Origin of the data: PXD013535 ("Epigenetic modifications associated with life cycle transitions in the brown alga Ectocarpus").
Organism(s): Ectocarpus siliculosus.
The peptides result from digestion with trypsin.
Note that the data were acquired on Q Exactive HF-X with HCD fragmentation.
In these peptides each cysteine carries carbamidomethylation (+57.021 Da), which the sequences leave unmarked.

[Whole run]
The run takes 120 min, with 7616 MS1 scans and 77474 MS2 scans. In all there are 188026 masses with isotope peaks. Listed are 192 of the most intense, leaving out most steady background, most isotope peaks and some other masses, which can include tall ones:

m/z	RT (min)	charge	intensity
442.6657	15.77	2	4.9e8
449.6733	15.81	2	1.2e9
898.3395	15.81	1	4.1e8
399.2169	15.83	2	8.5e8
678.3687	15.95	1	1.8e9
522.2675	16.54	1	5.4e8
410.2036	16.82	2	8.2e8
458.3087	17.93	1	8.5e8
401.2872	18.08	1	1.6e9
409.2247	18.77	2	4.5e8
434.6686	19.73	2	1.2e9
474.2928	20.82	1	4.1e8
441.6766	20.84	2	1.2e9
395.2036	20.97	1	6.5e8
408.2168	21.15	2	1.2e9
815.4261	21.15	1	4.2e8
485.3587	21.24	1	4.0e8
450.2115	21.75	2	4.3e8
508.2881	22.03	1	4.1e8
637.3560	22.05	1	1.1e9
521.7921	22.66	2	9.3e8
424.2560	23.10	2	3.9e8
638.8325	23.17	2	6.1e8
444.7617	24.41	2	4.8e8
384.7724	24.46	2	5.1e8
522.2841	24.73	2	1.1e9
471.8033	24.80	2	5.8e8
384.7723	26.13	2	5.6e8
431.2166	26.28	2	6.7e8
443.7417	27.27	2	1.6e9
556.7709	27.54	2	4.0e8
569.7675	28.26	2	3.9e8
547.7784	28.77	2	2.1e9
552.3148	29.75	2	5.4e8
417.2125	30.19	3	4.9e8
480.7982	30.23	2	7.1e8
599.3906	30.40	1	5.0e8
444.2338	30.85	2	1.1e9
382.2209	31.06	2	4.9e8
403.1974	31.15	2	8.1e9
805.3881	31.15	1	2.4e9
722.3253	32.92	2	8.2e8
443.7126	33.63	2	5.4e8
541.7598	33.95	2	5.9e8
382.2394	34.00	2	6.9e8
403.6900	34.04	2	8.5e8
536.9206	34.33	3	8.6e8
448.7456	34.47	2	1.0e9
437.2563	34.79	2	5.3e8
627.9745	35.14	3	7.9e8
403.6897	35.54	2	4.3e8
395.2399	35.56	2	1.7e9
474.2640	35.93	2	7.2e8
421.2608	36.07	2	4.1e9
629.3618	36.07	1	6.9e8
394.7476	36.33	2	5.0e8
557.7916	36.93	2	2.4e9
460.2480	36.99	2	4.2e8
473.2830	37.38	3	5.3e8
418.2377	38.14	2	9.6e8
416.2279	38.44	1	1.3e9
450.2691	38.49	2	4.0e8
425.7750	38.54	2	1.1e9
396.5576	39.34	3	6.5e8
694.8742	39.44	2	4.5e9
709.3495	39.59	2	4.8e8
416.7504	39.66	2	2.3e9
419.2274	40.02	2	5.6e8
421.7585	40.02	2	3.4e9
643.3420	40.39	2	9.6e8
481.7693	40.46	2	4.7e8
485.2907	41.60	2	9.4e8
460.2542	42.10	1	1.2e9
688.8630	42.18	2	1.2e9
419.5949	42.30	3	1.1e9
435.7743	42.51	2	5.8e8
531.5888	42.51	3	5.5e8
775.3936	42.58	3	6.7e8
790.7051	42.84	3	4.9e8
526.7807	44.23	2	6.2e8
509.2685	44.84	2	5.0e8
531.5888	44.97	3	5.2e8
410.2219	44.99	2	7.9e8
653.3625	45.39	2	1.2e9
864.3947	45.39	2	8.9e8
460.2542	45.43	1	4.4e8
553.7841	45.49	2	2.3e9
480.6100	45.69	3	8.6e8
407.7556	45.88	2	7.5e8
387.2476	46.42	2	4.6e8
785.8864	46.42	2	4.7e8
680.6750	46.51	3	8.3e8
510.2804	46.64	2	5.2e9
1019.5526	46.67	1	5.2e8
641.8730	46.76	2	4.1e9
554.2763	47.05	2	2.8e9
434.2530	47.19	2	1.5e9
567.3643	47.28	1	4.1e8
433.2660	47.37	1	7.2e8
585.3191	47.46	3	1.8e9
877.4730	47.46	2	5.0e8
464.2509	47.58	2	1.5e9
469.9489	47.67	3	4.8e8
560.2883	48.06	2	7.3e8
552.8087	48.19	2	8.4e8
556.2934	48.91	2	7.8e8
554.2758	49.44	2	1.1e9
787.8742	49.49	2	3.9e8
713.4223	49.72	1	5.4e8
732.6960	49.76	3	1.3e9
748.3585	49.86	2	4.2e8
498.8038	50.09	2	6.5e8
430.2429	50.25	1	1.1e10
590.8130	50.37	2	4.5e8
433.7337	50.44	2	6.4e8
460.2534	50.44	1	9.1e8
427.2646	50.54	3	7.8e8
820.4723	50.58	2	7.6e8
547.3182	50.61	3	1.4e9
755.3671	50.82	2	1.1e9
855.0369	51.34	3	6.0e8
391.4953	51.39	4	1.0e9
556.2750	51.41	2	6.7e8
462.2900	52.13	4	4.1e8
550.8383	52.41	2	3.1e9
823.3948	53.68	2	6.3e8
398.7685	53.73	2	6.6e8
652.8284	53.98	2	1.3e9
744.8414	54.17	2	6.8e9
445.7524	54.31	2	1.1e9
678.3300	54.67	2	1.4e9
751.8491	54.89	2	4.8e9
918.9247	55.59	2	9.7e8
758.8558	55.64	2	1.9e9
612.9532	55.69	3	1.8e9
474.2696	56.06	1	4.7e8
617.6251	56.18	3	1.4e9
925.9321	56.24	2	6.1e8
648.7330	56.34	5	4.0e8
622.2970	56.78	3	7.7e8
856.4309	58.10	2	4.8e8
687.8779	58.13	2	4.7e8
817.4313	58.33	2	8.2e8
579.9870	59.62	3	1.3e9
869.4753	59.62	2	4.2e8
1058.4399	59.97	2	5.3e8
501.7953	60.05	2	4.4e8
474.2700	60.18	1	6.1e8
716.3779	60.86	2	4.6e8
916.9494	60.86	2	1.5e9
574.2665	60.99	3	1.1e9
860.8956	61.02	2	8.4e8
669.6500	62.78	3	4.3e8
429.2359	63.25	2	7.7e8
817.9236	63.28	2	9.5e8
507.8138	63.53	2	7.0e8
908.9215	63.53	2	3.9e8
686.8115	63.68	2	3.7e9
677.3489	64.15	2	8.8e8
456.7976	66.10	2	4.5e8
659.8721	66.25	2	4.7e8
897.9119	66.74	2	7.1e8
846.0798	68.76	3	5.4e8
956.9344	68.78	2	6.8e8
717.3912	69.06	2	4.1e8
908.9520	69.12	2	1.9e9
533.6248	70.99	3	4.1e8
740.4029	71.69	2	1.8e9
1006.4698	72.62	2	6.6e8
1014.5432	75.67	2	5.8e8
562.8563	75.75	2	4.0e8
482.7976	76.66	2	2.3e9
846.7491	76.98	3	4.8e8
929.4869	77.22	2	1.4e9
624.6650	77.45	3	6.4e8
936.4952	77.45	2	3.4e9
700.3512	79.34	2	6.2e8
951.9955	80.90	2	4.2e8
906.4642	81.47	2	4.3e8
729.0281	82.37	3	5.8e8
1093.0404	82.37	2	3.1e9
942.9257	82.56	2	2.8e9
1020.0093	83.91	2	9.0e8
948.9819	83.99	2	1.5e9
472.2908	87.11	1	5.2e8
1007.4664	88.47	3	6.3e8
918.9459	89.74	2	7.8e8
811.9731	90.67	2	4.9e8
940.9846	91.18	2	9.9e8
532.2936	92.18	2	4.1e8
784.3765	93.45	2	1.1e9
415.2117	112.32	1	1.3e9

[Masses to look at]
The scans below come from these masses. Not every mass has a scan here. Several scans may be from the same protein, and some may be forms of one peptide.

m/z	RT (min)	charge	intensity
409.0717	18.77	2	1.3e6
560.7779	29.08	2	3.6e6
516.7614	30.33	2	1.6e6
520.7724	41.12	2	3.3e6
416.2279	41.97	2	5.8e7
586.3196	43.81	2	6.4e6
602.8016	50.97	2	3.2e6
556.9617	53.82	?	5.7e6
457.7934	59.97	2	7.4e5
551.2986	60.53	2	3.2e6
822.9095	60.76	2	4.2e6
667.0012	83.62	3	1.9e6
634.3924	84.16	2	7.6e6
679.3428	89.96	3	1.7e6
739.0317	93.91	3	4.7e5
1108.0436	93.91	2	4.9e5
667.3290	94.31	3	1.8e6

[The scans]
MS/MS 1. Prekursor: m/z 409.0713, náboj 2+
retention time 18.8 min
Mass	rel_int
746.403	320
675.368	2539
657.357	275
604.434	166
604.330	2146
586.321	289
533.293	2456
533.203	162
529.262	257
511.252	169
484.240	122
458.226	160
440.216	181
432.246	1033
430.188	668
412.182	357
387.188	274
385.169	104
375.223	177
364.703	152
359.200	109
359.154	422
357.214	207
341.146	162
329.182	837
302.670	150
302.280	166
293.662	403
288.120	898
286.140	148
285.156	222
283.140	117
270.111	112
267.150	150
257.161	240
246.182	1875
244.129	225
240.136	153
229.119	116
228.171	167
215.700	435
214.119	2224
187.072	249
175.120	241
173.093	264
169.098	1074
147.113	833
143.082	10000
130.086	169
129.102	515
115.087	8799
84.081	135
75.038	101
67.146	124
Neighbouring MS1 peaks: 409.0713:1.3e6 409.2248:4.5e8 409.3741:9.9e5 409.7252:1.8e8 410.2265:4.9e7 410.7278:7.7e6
Proposed sequence: unidentified
Seems to contain ions of: AAAATGEVK, 2+, precursor 409.22. Ions: b2 143.082, y1 147.113, b3 214.119, y2 246.182, b4 285.156, y3 375.223, y4 432.246, y5 533.293, y6 604.330, y7 675.368, y8 746.403

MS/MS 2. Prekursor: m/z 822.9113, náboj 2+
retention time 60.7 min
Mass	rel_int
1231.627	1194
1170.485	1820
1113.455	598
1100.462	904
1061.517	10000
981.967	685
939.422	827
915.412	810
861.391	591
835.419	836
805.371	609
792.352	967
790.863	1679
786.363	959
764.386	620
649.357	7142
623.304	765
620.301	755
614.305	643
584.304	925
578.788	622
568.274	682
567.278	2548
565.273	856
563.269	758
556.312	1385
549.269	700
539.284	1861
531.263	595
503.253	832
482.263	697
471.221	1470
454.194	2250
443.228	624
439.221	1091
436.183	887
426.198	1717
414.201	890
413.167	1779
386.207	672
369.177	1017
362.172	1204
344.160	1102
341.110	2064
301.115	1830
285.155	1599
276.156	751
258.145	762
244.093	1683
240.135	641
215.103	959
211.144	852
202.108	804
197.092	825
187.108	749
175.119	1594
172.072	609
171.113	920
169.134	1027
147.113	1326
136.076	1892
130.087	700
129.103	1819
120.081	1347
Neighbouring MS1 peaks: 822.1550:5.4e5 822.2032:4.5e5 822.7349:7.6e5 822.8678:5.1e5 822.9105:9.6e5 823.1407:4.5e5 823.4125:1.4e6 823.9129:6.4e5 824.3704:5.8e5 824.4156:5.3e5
Proposed sequence: LGNEGLPEADPLYEK, probability 99%
Identified fragments:
y1-H2O: 129.103
y1-NH3: 130.087
Y immonium: 136.076
y1: 147.113
b2: 171.113
int. GN: 172.072
int. LP: 211.144
int. NE: 244.093
y2-H2O: 258.145
y2: 276.156
b3: 285.155
int. GNE: 301.115
a4: 386.207
int. PEAD: 413.167
b4: 414.201
y3: 439.221
a5: 443.228
b5-NH3: 454.194
b5: 471.221
int. PLYE: 503.253
y9++: 531.263
a6: 556.312
b6-NH3: 567.278
b6: 584.304
int. PEADPL: 623.304
y5: 649.357
y6: 764.386
y7: 835.419
y9: 1061.517
y11: 1231.627

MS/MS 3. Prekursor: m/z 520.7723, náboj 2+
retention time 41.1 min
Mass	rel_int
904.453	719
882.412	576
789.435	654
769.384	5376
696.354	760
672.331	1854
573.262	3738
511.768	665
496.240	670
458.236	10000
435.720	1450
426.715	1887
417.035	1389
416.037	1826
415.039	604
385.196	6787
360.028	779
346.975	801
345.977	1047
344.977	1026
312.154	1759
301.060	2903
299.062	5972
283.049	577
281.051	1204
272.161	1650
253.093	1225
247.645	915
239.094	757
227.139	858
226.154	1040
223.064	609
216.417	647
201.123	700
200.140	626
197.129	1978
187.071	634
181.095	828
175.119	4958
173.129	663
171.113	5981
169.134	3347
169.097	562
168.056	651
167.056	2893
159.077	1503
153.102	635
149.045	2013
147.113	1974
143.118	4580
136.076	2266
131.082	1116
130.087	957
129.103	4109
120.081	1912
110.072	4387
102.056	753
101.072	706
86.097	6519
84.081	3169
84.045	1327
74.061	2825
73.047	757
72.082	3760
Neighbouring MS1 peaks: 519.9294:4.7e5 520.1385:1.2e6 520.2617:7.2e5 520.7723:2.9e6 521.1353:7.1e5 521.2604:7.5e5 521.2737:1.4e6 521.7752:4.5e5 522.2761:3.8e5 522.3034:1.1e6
Proposed sequence: GLTPVDPADR, probability 99%
Identified fragments:
V immonium: 72.082
T immonium: 74.061
L/I immonium: 86.097
a2: 143.118
b2-H2O: 153.102
int. AD-CO: 159.077
int. PA: 169.097
int. PV-CO: 169.134
b2: 171.113
y1: 175.119
int. AD: 187.071
int. PV: 197.129
b3: 272.161
int. PVD: 312.154
y7++: 385.196
y8-H2O++: 426.715
y8++: 435.720
y4: 458.236
precursor-H2O++: 511.768
y5: 573.262
y6: 672.331
y7: 769.384

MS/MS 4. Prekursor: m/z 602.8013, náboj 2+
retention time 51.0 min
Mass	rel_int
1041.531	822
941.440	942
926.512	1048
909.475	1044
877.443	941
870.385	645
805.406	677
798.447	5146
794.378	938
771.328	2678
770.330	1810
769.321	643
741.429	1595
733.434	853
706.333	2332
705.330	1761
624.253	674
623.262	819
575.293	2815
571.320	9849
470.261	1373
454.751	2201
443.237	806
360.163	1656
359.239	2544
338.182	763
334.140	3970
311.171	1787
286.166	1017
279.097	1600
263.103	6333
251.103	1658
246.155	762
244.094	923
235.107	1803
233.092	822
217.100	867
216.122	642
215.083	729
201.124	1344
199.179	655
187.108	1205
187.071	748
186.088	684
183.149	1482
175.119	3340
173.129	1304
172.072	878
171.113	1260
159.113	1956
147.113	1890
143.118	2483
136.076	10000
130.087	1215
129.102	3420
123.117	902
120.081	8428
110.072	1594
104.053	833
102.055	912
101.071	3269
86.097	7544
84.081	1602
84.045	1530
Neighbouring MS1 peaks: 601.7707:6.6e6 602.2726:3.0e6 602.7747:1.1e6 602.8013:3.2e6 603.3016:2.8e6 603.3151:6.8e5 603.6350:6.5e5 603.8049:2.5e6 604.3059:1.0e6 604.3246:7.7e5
Proposed sequence: YDQGGIPDIAR, probability 99%
Identified fragments:
Q-NH3 immonium: 84.045
L/I immonium: 86.097
Q immonium: 101.071
Y immonium: 136.076
y1: 175.119
y2: 246.155
a2: 251.103
b2: 279.097
y5++: 286.166
y3: 359.239
y9-H2O++: 454.751
y5: 571.320
y7: 741.429
y8: 798.447
y9-NH3: 909.475
y9: 926.512
b9-H2O: 941.440
y10: 1041.531

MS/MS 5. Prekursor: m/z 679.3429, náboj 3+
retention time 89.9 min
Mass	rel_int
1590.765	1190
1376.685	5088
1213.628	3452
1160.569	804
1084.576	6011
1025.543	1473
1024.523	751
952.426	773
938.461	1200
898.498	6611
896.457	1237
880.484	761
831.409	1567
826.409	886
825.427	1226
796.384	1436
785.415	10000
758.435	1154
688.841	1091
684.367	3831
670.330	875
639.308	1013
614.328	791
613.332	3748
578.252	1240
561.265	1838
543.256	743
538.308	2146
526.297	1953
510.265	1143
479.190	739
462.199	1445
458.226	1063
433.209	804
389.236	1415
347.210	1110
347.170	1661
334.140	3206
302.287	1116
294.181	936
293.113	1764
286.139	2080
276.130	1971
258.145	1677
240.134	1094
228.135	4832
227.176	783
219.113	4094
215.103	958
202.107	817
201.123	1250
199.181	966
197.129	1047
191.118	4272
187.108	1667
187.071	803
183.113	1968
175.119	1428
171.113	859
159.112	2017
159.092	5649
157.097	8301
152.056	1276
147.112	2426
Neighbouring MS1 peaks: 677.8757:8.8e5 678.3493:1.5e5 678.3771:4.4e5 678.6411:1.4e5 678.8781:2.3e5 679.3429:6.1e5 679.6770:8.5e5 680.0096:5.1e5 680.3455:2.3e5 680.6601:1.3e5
Proposed sequence: VGAFADVYEWLTASHLEK, probability 99%
Identified fragments:
y1: 147.112
b2: 157.097
W immonium: 159.092
int. AD: 187.071
int. DV-CO: 187.108
int. AF-CO: 191.118
int. DV: 215.103
int. AF: 219.113
b3: 228.135
y2-H2O: 258.145
int. ADV: 286.139
int. YE: 293.113
int. FAD: 334.140
int. GAFA: 347.170
y3: 389.236
int. FADV: 433.209
int. YEW: 479.190
y4: 526.297
b6-H2O: 543.256
b6: 561.265
y5: 613.332
y6: 684.367
y11++: 688.841
y7: 785.415
y14++: 831.409
y8-H2O: 880.484
y8: 898.498
b9: 952.426
y9: 1084.576
y10: 1213.628
y11: 1376.685
y13: 1590.765

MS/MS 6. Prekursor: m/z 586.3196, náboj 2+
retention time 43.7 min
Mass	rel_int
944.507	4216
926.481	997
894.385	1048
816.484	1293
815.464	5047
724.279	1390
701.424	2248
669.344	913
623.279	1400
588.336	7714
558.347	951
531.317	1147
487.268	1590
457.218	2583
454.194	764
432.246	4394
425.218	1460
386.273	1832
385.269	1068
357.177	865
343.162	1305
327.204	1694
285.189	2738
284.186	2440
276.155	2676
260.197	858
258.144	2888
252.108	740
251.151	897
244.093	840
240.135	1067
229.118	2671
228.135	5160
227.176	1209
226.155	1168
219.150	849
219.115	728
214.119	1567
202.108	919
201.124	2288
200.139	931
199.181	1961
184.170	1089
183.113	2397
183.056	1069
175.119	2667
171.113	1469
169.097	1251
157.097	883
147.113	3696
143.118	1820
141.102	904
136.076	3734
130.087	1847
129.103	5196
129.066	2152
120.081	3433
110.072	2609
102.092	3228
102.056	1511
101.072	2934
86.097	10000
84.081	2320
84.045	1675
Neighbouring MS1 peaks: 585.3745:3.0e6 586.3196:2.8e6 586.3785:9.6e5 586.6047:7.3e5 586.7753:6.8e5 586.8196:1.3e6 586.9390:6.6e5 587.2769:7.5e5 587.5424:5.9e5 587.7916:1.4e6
Proposed sequence: GAVENLGVGVEK, probability 99%
Identified fragments:
E-H2O immonium: 84.045
K-NH3 immonium: 84.081
L/I immonium: 86.097
a2: 101.072
E immonium: 102.056
b2: 129.066
y1-H2O: 129.103
y1-NH3: 130.087
int. AV-CO: 143.118
y1: 147.113
int. GV: 157.097
int. AV: 171.113
a3: 200.139
int. VE-CO: 201.124
int. GVG: 214.119
b3: 228.135
int. VE: 229.118
int. EN: 244.093
y2-H2O: 258.144
y2: 276.155
int. LGVG: 327.204
int. VEN: 343.162
b4: 357.177
y4: 432.246
b5-NH3: 454.194
y5: 531.317
y6: 588.336
y7: 701.424
y8: 815.464
y9: 944.507

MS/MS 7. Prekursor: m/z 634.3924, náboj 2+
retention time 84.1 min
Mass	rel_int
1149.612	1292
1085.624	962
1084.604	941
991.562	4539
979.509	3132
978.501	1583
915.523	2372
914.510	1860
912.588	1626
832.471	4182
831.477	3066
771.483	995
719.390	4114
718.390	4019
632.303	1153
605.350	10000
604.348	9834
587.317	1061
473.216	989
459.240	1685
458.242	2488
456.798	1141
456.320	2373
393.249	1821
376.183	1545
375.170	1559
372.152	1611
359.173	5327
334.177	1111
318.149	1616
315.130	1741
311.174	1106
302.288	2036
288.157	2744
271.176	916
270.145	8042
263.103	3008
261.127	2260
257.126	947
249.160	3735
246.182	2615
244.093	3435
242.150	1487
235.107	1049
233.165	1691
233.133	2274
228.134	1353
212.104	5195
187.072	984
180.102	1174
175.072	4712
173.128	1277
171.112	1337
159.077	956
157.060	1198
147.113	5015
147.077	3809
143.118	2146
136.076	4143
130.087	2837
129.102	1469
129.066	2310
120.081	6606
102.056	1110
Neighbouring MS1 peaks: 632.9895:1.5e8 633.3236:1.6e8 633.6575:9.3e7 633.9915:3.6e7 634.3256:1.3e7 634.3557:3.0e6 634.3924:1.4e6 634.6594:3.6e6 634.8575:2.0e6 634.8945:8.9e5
Proposed sequence: AGLNPFLVPLVK, probability 99%
Identified fragments:
F immonium: 120.081
b2: 129.066
y1-H2O: 129.102
y1-NH3: 130.087
y1: 147.113
b3: 242.150
y2: 246.182
y4: 456.320
y8++: 456.798
y8: 912.588
Probable co-eluting peptide: SSIFDAGAGIM(+15.99)LNPNFVK, 3+, precursor 632.99. Ions: b2 175.072, b3 288.157, y3 393.249, y5 604.348, y6 718.390, y7 831.477

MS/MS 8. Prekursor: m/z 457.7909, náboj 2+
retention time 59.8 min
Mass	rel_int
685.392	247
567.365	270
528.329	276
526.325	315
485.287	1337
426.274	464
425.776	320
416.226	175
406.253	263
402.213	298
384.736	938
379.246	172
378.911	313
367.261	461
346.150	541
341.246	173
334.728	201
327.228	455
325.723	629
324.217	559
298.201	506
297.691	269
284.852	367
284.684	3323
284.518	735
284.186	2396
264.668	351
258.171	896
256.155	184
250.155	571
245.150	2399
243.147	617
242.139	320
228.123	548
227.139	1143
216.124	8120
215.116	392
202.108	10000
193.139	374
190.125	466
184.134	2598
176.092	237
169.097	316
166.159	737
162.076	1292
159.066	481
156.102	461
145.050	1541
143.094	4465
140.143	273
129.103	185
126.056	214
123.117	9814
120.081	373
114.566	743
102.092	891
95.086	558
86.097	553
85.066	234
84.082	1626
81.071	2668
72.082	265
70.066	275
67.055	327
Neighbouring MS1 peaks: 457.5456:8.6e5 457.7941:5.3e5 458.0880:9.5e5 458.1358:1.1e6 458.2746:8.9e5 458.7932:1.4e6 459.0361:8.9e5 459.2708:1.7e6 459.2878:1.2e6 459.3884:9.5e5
Proposed sequence: unidentified

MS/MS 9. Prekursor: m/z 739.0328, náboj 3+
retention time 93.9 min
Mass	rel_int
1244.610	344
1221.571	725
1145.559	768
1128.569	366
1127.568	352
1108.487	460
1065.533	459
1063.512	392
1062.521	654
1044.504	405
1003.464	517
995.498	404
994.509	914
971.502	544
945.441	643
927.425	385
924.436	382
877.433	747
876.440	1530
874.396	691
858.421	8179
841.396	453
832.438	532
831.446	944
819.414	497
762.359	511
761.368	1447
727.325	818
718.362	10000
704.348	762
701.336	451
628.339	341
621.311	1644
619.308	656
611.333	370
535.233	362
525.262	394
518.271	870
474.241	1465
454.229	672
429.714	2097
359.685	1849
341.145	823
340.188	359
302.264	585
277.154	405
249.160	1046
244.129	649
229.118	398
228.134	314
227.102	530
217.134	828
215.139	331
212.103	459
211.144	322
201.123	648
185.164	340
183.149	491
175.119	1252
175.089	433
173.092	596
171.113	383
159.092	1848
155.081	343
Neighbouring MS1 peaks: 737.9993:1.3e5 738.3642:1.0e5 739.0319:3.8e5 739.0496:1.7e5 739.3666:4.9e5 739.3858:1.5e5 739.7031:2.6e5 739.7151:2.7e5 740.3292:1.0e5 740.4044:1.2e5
Proposed sequence: LYPNEIASDFAYLPFGGGQR, probability 90%
Identified fragments:
y1: 175.119
a2: 249.160
b2: 277.154
int. PNE: 341.145
y7++: 359.685
int. PNEI: 454.229
y5: 474.241
int. PNEIA: 525.262
y6: 621.311
y7-NH3: 701.336
y7: 718.362
y8: 831.446
y9: 994.509
b9: 1003.464
b11: 1221.571

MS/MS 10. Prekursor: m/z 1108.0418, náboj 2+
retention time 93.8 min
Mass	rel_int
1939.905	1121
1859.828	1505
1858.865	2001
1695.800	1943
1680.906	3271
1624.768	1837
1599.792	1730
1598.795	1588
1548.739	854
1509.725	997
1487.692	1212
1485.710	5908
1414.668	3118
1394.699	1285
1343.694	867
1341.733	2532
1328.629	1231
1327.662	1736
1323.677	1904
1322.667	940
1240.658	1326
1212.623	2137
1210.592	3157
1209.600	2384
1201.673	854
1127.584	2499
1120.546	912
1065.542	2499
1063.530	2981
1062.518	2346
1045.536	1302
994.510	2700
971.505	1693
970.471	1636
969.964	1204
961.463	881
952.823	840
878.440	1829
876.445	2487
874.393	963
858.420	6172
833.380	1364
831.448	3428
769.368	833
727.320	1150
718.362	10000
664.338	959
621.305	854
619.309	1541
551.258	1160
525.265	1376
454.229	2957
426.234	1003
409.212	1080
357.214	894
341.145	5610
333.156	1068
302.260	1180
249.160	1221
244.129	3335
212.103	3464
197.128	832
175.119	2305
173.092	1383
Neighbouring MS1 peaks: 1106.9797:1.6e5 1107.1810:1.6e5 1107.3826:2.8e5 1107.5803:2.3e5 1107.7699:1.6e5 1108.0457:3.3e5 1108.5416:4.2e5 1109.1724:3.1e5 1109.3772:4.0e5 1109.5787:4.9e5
Same neutral mass as scan 9, at another charge and at about the same time. Shared peaks include scan 9's y1, y6, y7, y8 and y9.
Proposed sequence: LYPNEIASDFAYLPFGGGQR, probability 99%
Identified fragments:
y1: 175.119
a2: 249.160
int. PNE: 341.145
int. PNEI: 454.229
int. PNEIA: 525.265
y6: 621.305
y12++: 664.338
y7: 718.362
y8: 831.448
y18-NH3++: 961.463
y18++: 969.964
y18++ M+1: 970.471
y9: 994.510
y10: 1065.542
y11: 1212.623
y12: 1327.662
y13: 1414.668
y14: 1485.710
y15: 1598.795
y15 M+1: 1599.792

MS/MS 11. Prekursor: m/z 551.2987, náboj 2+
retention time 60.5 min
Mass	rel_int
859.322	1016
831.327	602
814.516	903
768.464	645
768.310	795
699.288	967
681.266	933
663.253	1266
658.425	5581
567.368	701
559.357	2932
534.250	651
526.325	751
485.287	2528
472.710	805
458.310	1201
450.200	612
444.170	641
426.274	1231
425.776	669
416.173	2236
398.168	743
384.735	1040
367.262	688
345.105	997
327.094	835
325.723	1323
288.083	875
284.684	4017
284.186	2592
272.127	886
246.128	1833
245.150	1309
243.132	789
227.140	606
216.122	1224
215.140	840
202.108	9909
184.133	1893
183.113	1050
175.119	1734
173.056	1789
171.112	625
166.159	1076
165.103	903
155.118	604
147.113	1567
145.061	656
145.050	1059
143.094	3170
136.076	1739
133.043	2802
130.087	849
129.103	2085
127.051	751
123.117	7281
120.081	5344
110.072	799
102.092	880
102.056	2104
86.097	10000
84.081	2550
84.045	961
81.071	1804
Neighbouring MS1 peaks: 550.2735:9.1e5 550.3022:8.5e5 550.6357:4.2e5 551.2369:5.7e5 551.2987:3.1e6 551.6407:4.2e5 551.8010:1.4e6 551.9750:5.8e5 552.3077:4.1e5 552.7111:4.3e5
Proposed sequence: GDDGVVTGLLR, probability 99%
Identified fragments:
L/I immonium: 86.097
a2: 145.061
b2: 173.056
y1: 175.119
int. DGV: 272.127
b3: 288.083
b4-H2O: 327.094
b4: 345.105
b5: 444.170
y4: 458.310
y5: 559.357
y6: 658.425
y8: 814.516

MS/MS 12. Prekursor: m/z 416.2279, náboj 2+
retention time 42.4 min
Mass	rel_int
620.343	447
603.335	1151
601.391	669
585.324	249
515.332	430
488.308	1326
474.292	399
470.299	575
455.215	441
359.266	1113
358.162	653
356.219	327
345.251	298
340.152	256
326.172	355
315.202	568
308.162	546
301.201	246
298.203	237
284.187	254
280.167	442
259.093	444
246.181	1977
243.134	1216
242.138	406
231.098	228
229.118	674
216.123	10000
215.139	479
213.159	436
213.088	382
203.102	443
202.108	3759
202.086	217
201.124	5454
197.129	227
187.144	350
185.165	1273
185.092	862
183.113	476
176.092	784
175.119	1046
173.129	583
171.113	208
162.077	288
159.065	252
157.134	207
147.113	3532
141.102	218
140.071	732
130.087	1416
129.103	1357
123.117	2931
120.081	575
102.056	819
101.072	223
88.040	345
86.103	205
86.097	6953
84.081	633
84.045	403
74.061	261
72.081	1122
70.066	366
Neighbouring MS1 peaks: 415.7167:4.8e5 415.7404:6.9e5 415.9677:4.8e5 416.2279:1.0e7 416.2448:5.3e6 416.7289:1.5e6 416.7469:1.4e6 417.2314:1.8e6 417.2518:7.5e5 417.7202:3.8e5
Proposed sequence: DLEEVVK, probability 85%
Identified fragments:
V immonium: 72.081
E-H2O immonium: 84.045
K-NH3 immonium: 84.081
L/I immonium: 86.097
a1: 88.040
E immonium: 102.056
y1-H2O: 129.103
y1-NH3: 130.087
y1: 147.113
a2: 201.124
b2: 229.118
y2: 246.181
b3-H2O: 340.152
y3: 345.251
b3: 358.162
y4: 474.292
y5-H2O: 585.324
y5: 603.335

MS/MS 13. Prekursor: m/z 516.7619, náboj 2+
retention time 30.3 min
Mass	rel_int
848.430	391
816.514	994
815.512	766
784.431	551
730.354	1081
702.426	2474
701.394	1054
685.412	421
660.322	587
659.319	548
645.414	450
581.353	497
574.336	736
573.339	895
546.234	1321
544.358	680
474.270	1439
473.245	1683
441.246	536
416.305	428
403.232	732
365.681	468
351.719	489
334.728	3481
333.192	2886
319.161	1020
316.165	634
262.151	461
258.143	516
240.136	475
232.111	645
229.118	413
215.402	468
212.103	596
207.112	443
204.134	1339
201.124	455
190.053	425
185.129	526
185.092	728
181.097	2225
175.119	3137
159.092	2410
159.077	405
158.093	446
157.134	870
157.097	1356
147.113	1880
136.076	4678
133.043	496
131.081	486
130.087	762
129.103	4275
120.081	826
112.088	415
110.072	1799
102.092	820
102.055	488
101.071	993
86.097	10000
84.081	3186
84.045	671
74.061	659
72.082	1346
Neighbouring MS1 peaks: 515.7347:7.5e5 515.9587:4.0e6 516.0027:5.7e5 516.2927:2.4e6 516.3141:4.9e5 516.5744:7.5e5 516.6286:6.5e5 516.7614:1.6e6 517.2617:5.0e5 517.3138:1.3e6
Proposed sequence: SPM(+15.99)QVALDR, probability 99%
Identified fragments:
V immonium: 72.082
Q-NH3 immonium: 84.045
L/I immonium: 86.097
Q immonium: 101.071
R-NH3 immonium: 112.088
a2: 157.097
y1-NH3: 158.093
y1: 175.119
b2: 185.092
y3: 403.232
y8-CH4SO++: 441.246
y8++: 473.245
y4: 474.270
y5: 573.339
y6: 701.394
y7-CH4SO: 784.431
y7: 848.430
Probable co-eluting peptide: KEQCLALGTQLRK, 3+, precursor 515.62. Ions: y1 147.113, b2 258.143, y4 544.358, b4 546.234, b5 659.319, y6 702.426, b6 730.354, y7 815.512

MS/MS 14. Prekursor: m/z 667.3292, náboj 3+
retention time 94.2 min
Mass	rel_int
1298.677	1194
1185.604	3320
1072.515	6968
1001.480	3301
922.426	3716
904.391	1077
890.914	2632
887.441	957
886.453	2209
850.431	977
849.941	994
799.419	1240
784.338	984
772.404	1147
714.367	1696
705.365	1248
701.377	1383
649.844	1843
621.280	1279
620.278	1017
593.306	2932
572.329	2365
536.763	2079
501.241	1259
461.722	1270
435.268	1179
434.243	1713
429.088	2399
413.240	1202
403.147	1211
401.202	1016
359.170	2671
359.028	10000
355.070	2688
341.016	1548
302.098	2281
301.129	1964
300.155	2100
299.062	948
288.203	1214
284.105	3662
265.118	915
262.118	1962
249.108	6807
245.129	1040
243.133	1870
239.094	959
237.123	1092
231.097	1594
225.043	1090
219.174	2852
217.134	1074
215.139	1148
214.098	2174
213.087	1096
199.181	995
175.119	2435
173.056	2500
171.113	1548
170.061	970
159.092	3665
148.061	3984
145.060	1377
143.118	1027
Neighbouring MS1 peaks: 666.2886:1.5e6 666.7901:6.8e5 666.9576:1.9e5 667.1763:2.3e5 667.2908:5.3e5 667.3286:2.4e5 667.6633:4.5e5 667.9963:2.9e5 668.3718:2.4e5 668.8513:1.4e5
Proposed sequence: N(+0.98)GETGLELLADNAEHFIR, probability 95%
Identified fragments:
a2: 145.060
b2: 173.056
y1: 175.119
y2: 288.203
int. GLE: 300.155
b3: 302.098
int. ETGL: 401.202
b4: 403.147
int. GLEL: 413.240
y3: 435.268
y8++: 501.241
y9++: 536.763
y4: 572.329
y10++: 593.306
y11++: 649.844
y5: 701.377
y12-H2O++: 705.365
y12++: 714.367
y6: 772.404
y14++: 799.419
y15++: 849.941
y7: 886.453
y8: 1001.480
y9: 1072.515
y10: 1185.604
y11: 1298.677

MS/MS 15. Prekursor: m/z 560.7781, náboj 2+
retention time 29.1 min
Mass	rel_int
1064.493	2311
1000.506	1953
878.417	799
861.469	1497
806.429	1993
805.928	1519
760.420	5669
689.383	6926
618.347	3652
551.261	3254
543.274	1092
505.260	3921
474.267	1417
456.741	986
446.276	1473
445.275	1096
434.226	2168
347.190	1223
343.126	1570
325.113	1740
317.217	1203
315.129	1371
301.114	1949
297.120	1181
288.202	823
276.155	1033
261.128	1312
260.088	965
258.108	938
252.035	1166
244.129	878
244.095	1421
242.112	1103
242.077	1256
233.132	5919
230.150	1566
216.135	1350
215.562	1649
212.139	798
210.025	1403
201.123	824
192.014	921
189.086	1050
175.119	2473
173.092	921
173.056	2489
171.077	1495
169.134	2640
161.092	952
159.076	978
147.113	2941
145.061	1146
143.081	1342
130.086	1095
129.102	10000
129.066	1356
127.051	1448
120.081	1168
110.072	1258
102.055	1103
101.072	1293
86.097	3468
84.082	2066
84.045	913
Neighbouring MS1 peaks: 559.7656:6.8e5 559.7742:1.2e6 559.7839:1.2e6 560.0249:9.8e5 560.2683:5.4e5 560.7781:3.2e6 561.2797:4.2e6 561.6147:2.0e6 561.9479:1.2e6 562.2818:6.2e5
Proposed sequence: GDSTAALASAEK, probability 99%
Identified fragments:
E-H2O immonium: 84.045
K-NH3 immonium: 84.082
L/I immonium: 86.097
E immonium: 102.055
y1-H2O: 129.102
y1-NH3: 130.086
a2: 145.061
y1: 147.113
b2: 173.056
b3-H2O: 242.077
int. TAA: 244.129
b3: 260.088
y2: 276.155
b4-H2O: 343.126
y3: 347.190
y4: 434.226
y5: 505.260
y6: 618.347
y7: 689.383
y8: 760.420
y9: 861.469

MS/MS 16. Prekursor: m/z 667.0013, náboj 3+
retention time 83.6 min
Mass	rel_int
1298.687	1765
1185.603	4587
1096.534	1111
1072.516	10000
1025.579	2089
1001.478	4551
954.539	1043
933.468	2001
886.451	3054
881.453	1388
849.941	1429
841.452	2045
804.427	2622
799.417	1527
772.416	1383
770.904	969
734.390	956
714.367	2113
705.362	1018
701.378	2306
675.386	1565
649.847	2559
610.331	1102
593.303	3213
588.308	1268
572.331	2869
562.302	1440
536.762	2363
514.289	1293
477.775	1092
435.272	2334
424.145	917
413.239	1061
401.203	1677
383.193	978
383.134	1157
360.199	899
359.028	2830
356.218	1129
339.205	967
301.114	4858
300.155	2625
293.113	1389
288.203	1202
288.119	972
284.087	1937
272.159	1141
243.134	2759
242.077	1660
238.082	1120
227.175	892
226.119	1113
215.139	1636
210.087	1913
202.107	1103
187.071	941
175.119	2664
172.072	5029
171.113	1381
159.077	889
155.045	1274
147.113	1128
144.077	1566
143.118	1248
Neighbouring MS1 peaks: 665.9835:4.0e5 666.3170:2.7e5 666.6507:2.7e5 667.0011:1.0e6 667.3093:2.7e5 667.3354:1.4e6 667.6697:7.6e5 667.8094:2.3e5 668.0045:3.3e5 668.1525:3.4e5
Relative to scan 14, this peptide measures about 0.98 Da lighter. Recurring here: scan 14's y9++, y10, y10++, y11, y11++, y12++, y14++ and y15++. Shifted by that mass: scan 14's b2 to 172.072, b3 to 301.114.
Proposed sequence: NGETGLELLADNAEHFIR, probability 99%
Identified fragments:
int. GL-CO: 143.118
a2: 144.077
b2-NH3: 155.045
int. TG: 159.077
int. GL: 171.113
b2: 172.072
y1: 175.119
int. GE: 187.071
int. LE-CO: 215.139
int. LL: 227.175
int. LE: 243.134
int. TGL: 272.159
b3-NH3: 284.087
int. GET: 288.119
y2: 288.203
int. GLE: 300.155
b3: 301.114
int. LEL: 356.218
int. ETGL: 401.203
int. GLEL: 413.239
y3: 435.272
y9++: 536.762
y4: 572.331
y10++: 593.303
y11++: 649.847
y5: 701.378
y12-H2O++: 705.362
y12++: 714.367
y13++: 770.904
y6: 772.416
y14++: 799.417
y15++: 849.941
y7: 886.451
y8: 1001.478
y9: 1072.516
y10: 1185.603
y11: 1298.687

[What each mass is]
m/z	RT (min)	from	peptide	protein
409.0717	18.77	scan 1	unassigned	-
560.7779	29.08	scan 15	GDSTAALASAEK	Uncharacterized protein (D8LGR6)
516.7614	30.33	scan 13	SPM(+15.99)QVALDR	Uncharacterized protein (D8LGR6)
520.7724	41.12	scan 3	GLTPVDPADR	Uncharacterized protein (D8LGR6)
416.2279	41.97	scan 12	DLEEVVK	Uncharacterized protein (D8LGR6)
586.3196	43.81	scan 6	GAVENLGVGVEK	Uncharacterized protein (D8LGR6)
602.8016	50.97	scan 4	YDQGGIPDIAR	Uncharacterized protein (D8LGR6)
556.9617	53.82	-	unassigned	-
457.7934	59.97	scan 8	unassigned	-
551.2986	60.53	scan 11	GDDGVVTGLLR	Uncharacterized protein (D8LGR6)
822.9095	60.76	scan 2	LGNEGLPEADPLYEK	Uncharacterized protein (D8LGR6)
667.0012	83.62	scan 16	NGETGLELLADNAEHFIR	Uncharacterized protein (D8LGR6)
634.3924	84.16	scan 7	AGLNPFLVPLVK	Uncharacterized protein (D8LGR6)
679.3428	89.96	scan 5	VGAFADVYEWLTASHLEK	Uncharacterized protein (D8LGR6)
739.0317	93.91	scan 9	LYPNEIASDFAYLPFGGGQR	CYP97F4
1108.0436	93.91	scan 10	LYPNEIASDFAYLPFGGGQR	CYP97F4
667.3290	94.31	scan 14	N(+0.98)GETGLELLADNAEHFIR	Uncharacterized protein (D8LGR6)

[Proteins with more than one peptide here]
- Scans 2, 3, 4, 5, 6, 7, 11, 12, 13, 14, 15 and 16: 11 peptides of Uncharacterized protein (Esi_0176_0037, D8LGR6). These scans cover residues 95-127, 142-159, 179-205, 211-240, 290-296, 327-335 and 361-371 of its 376 residues.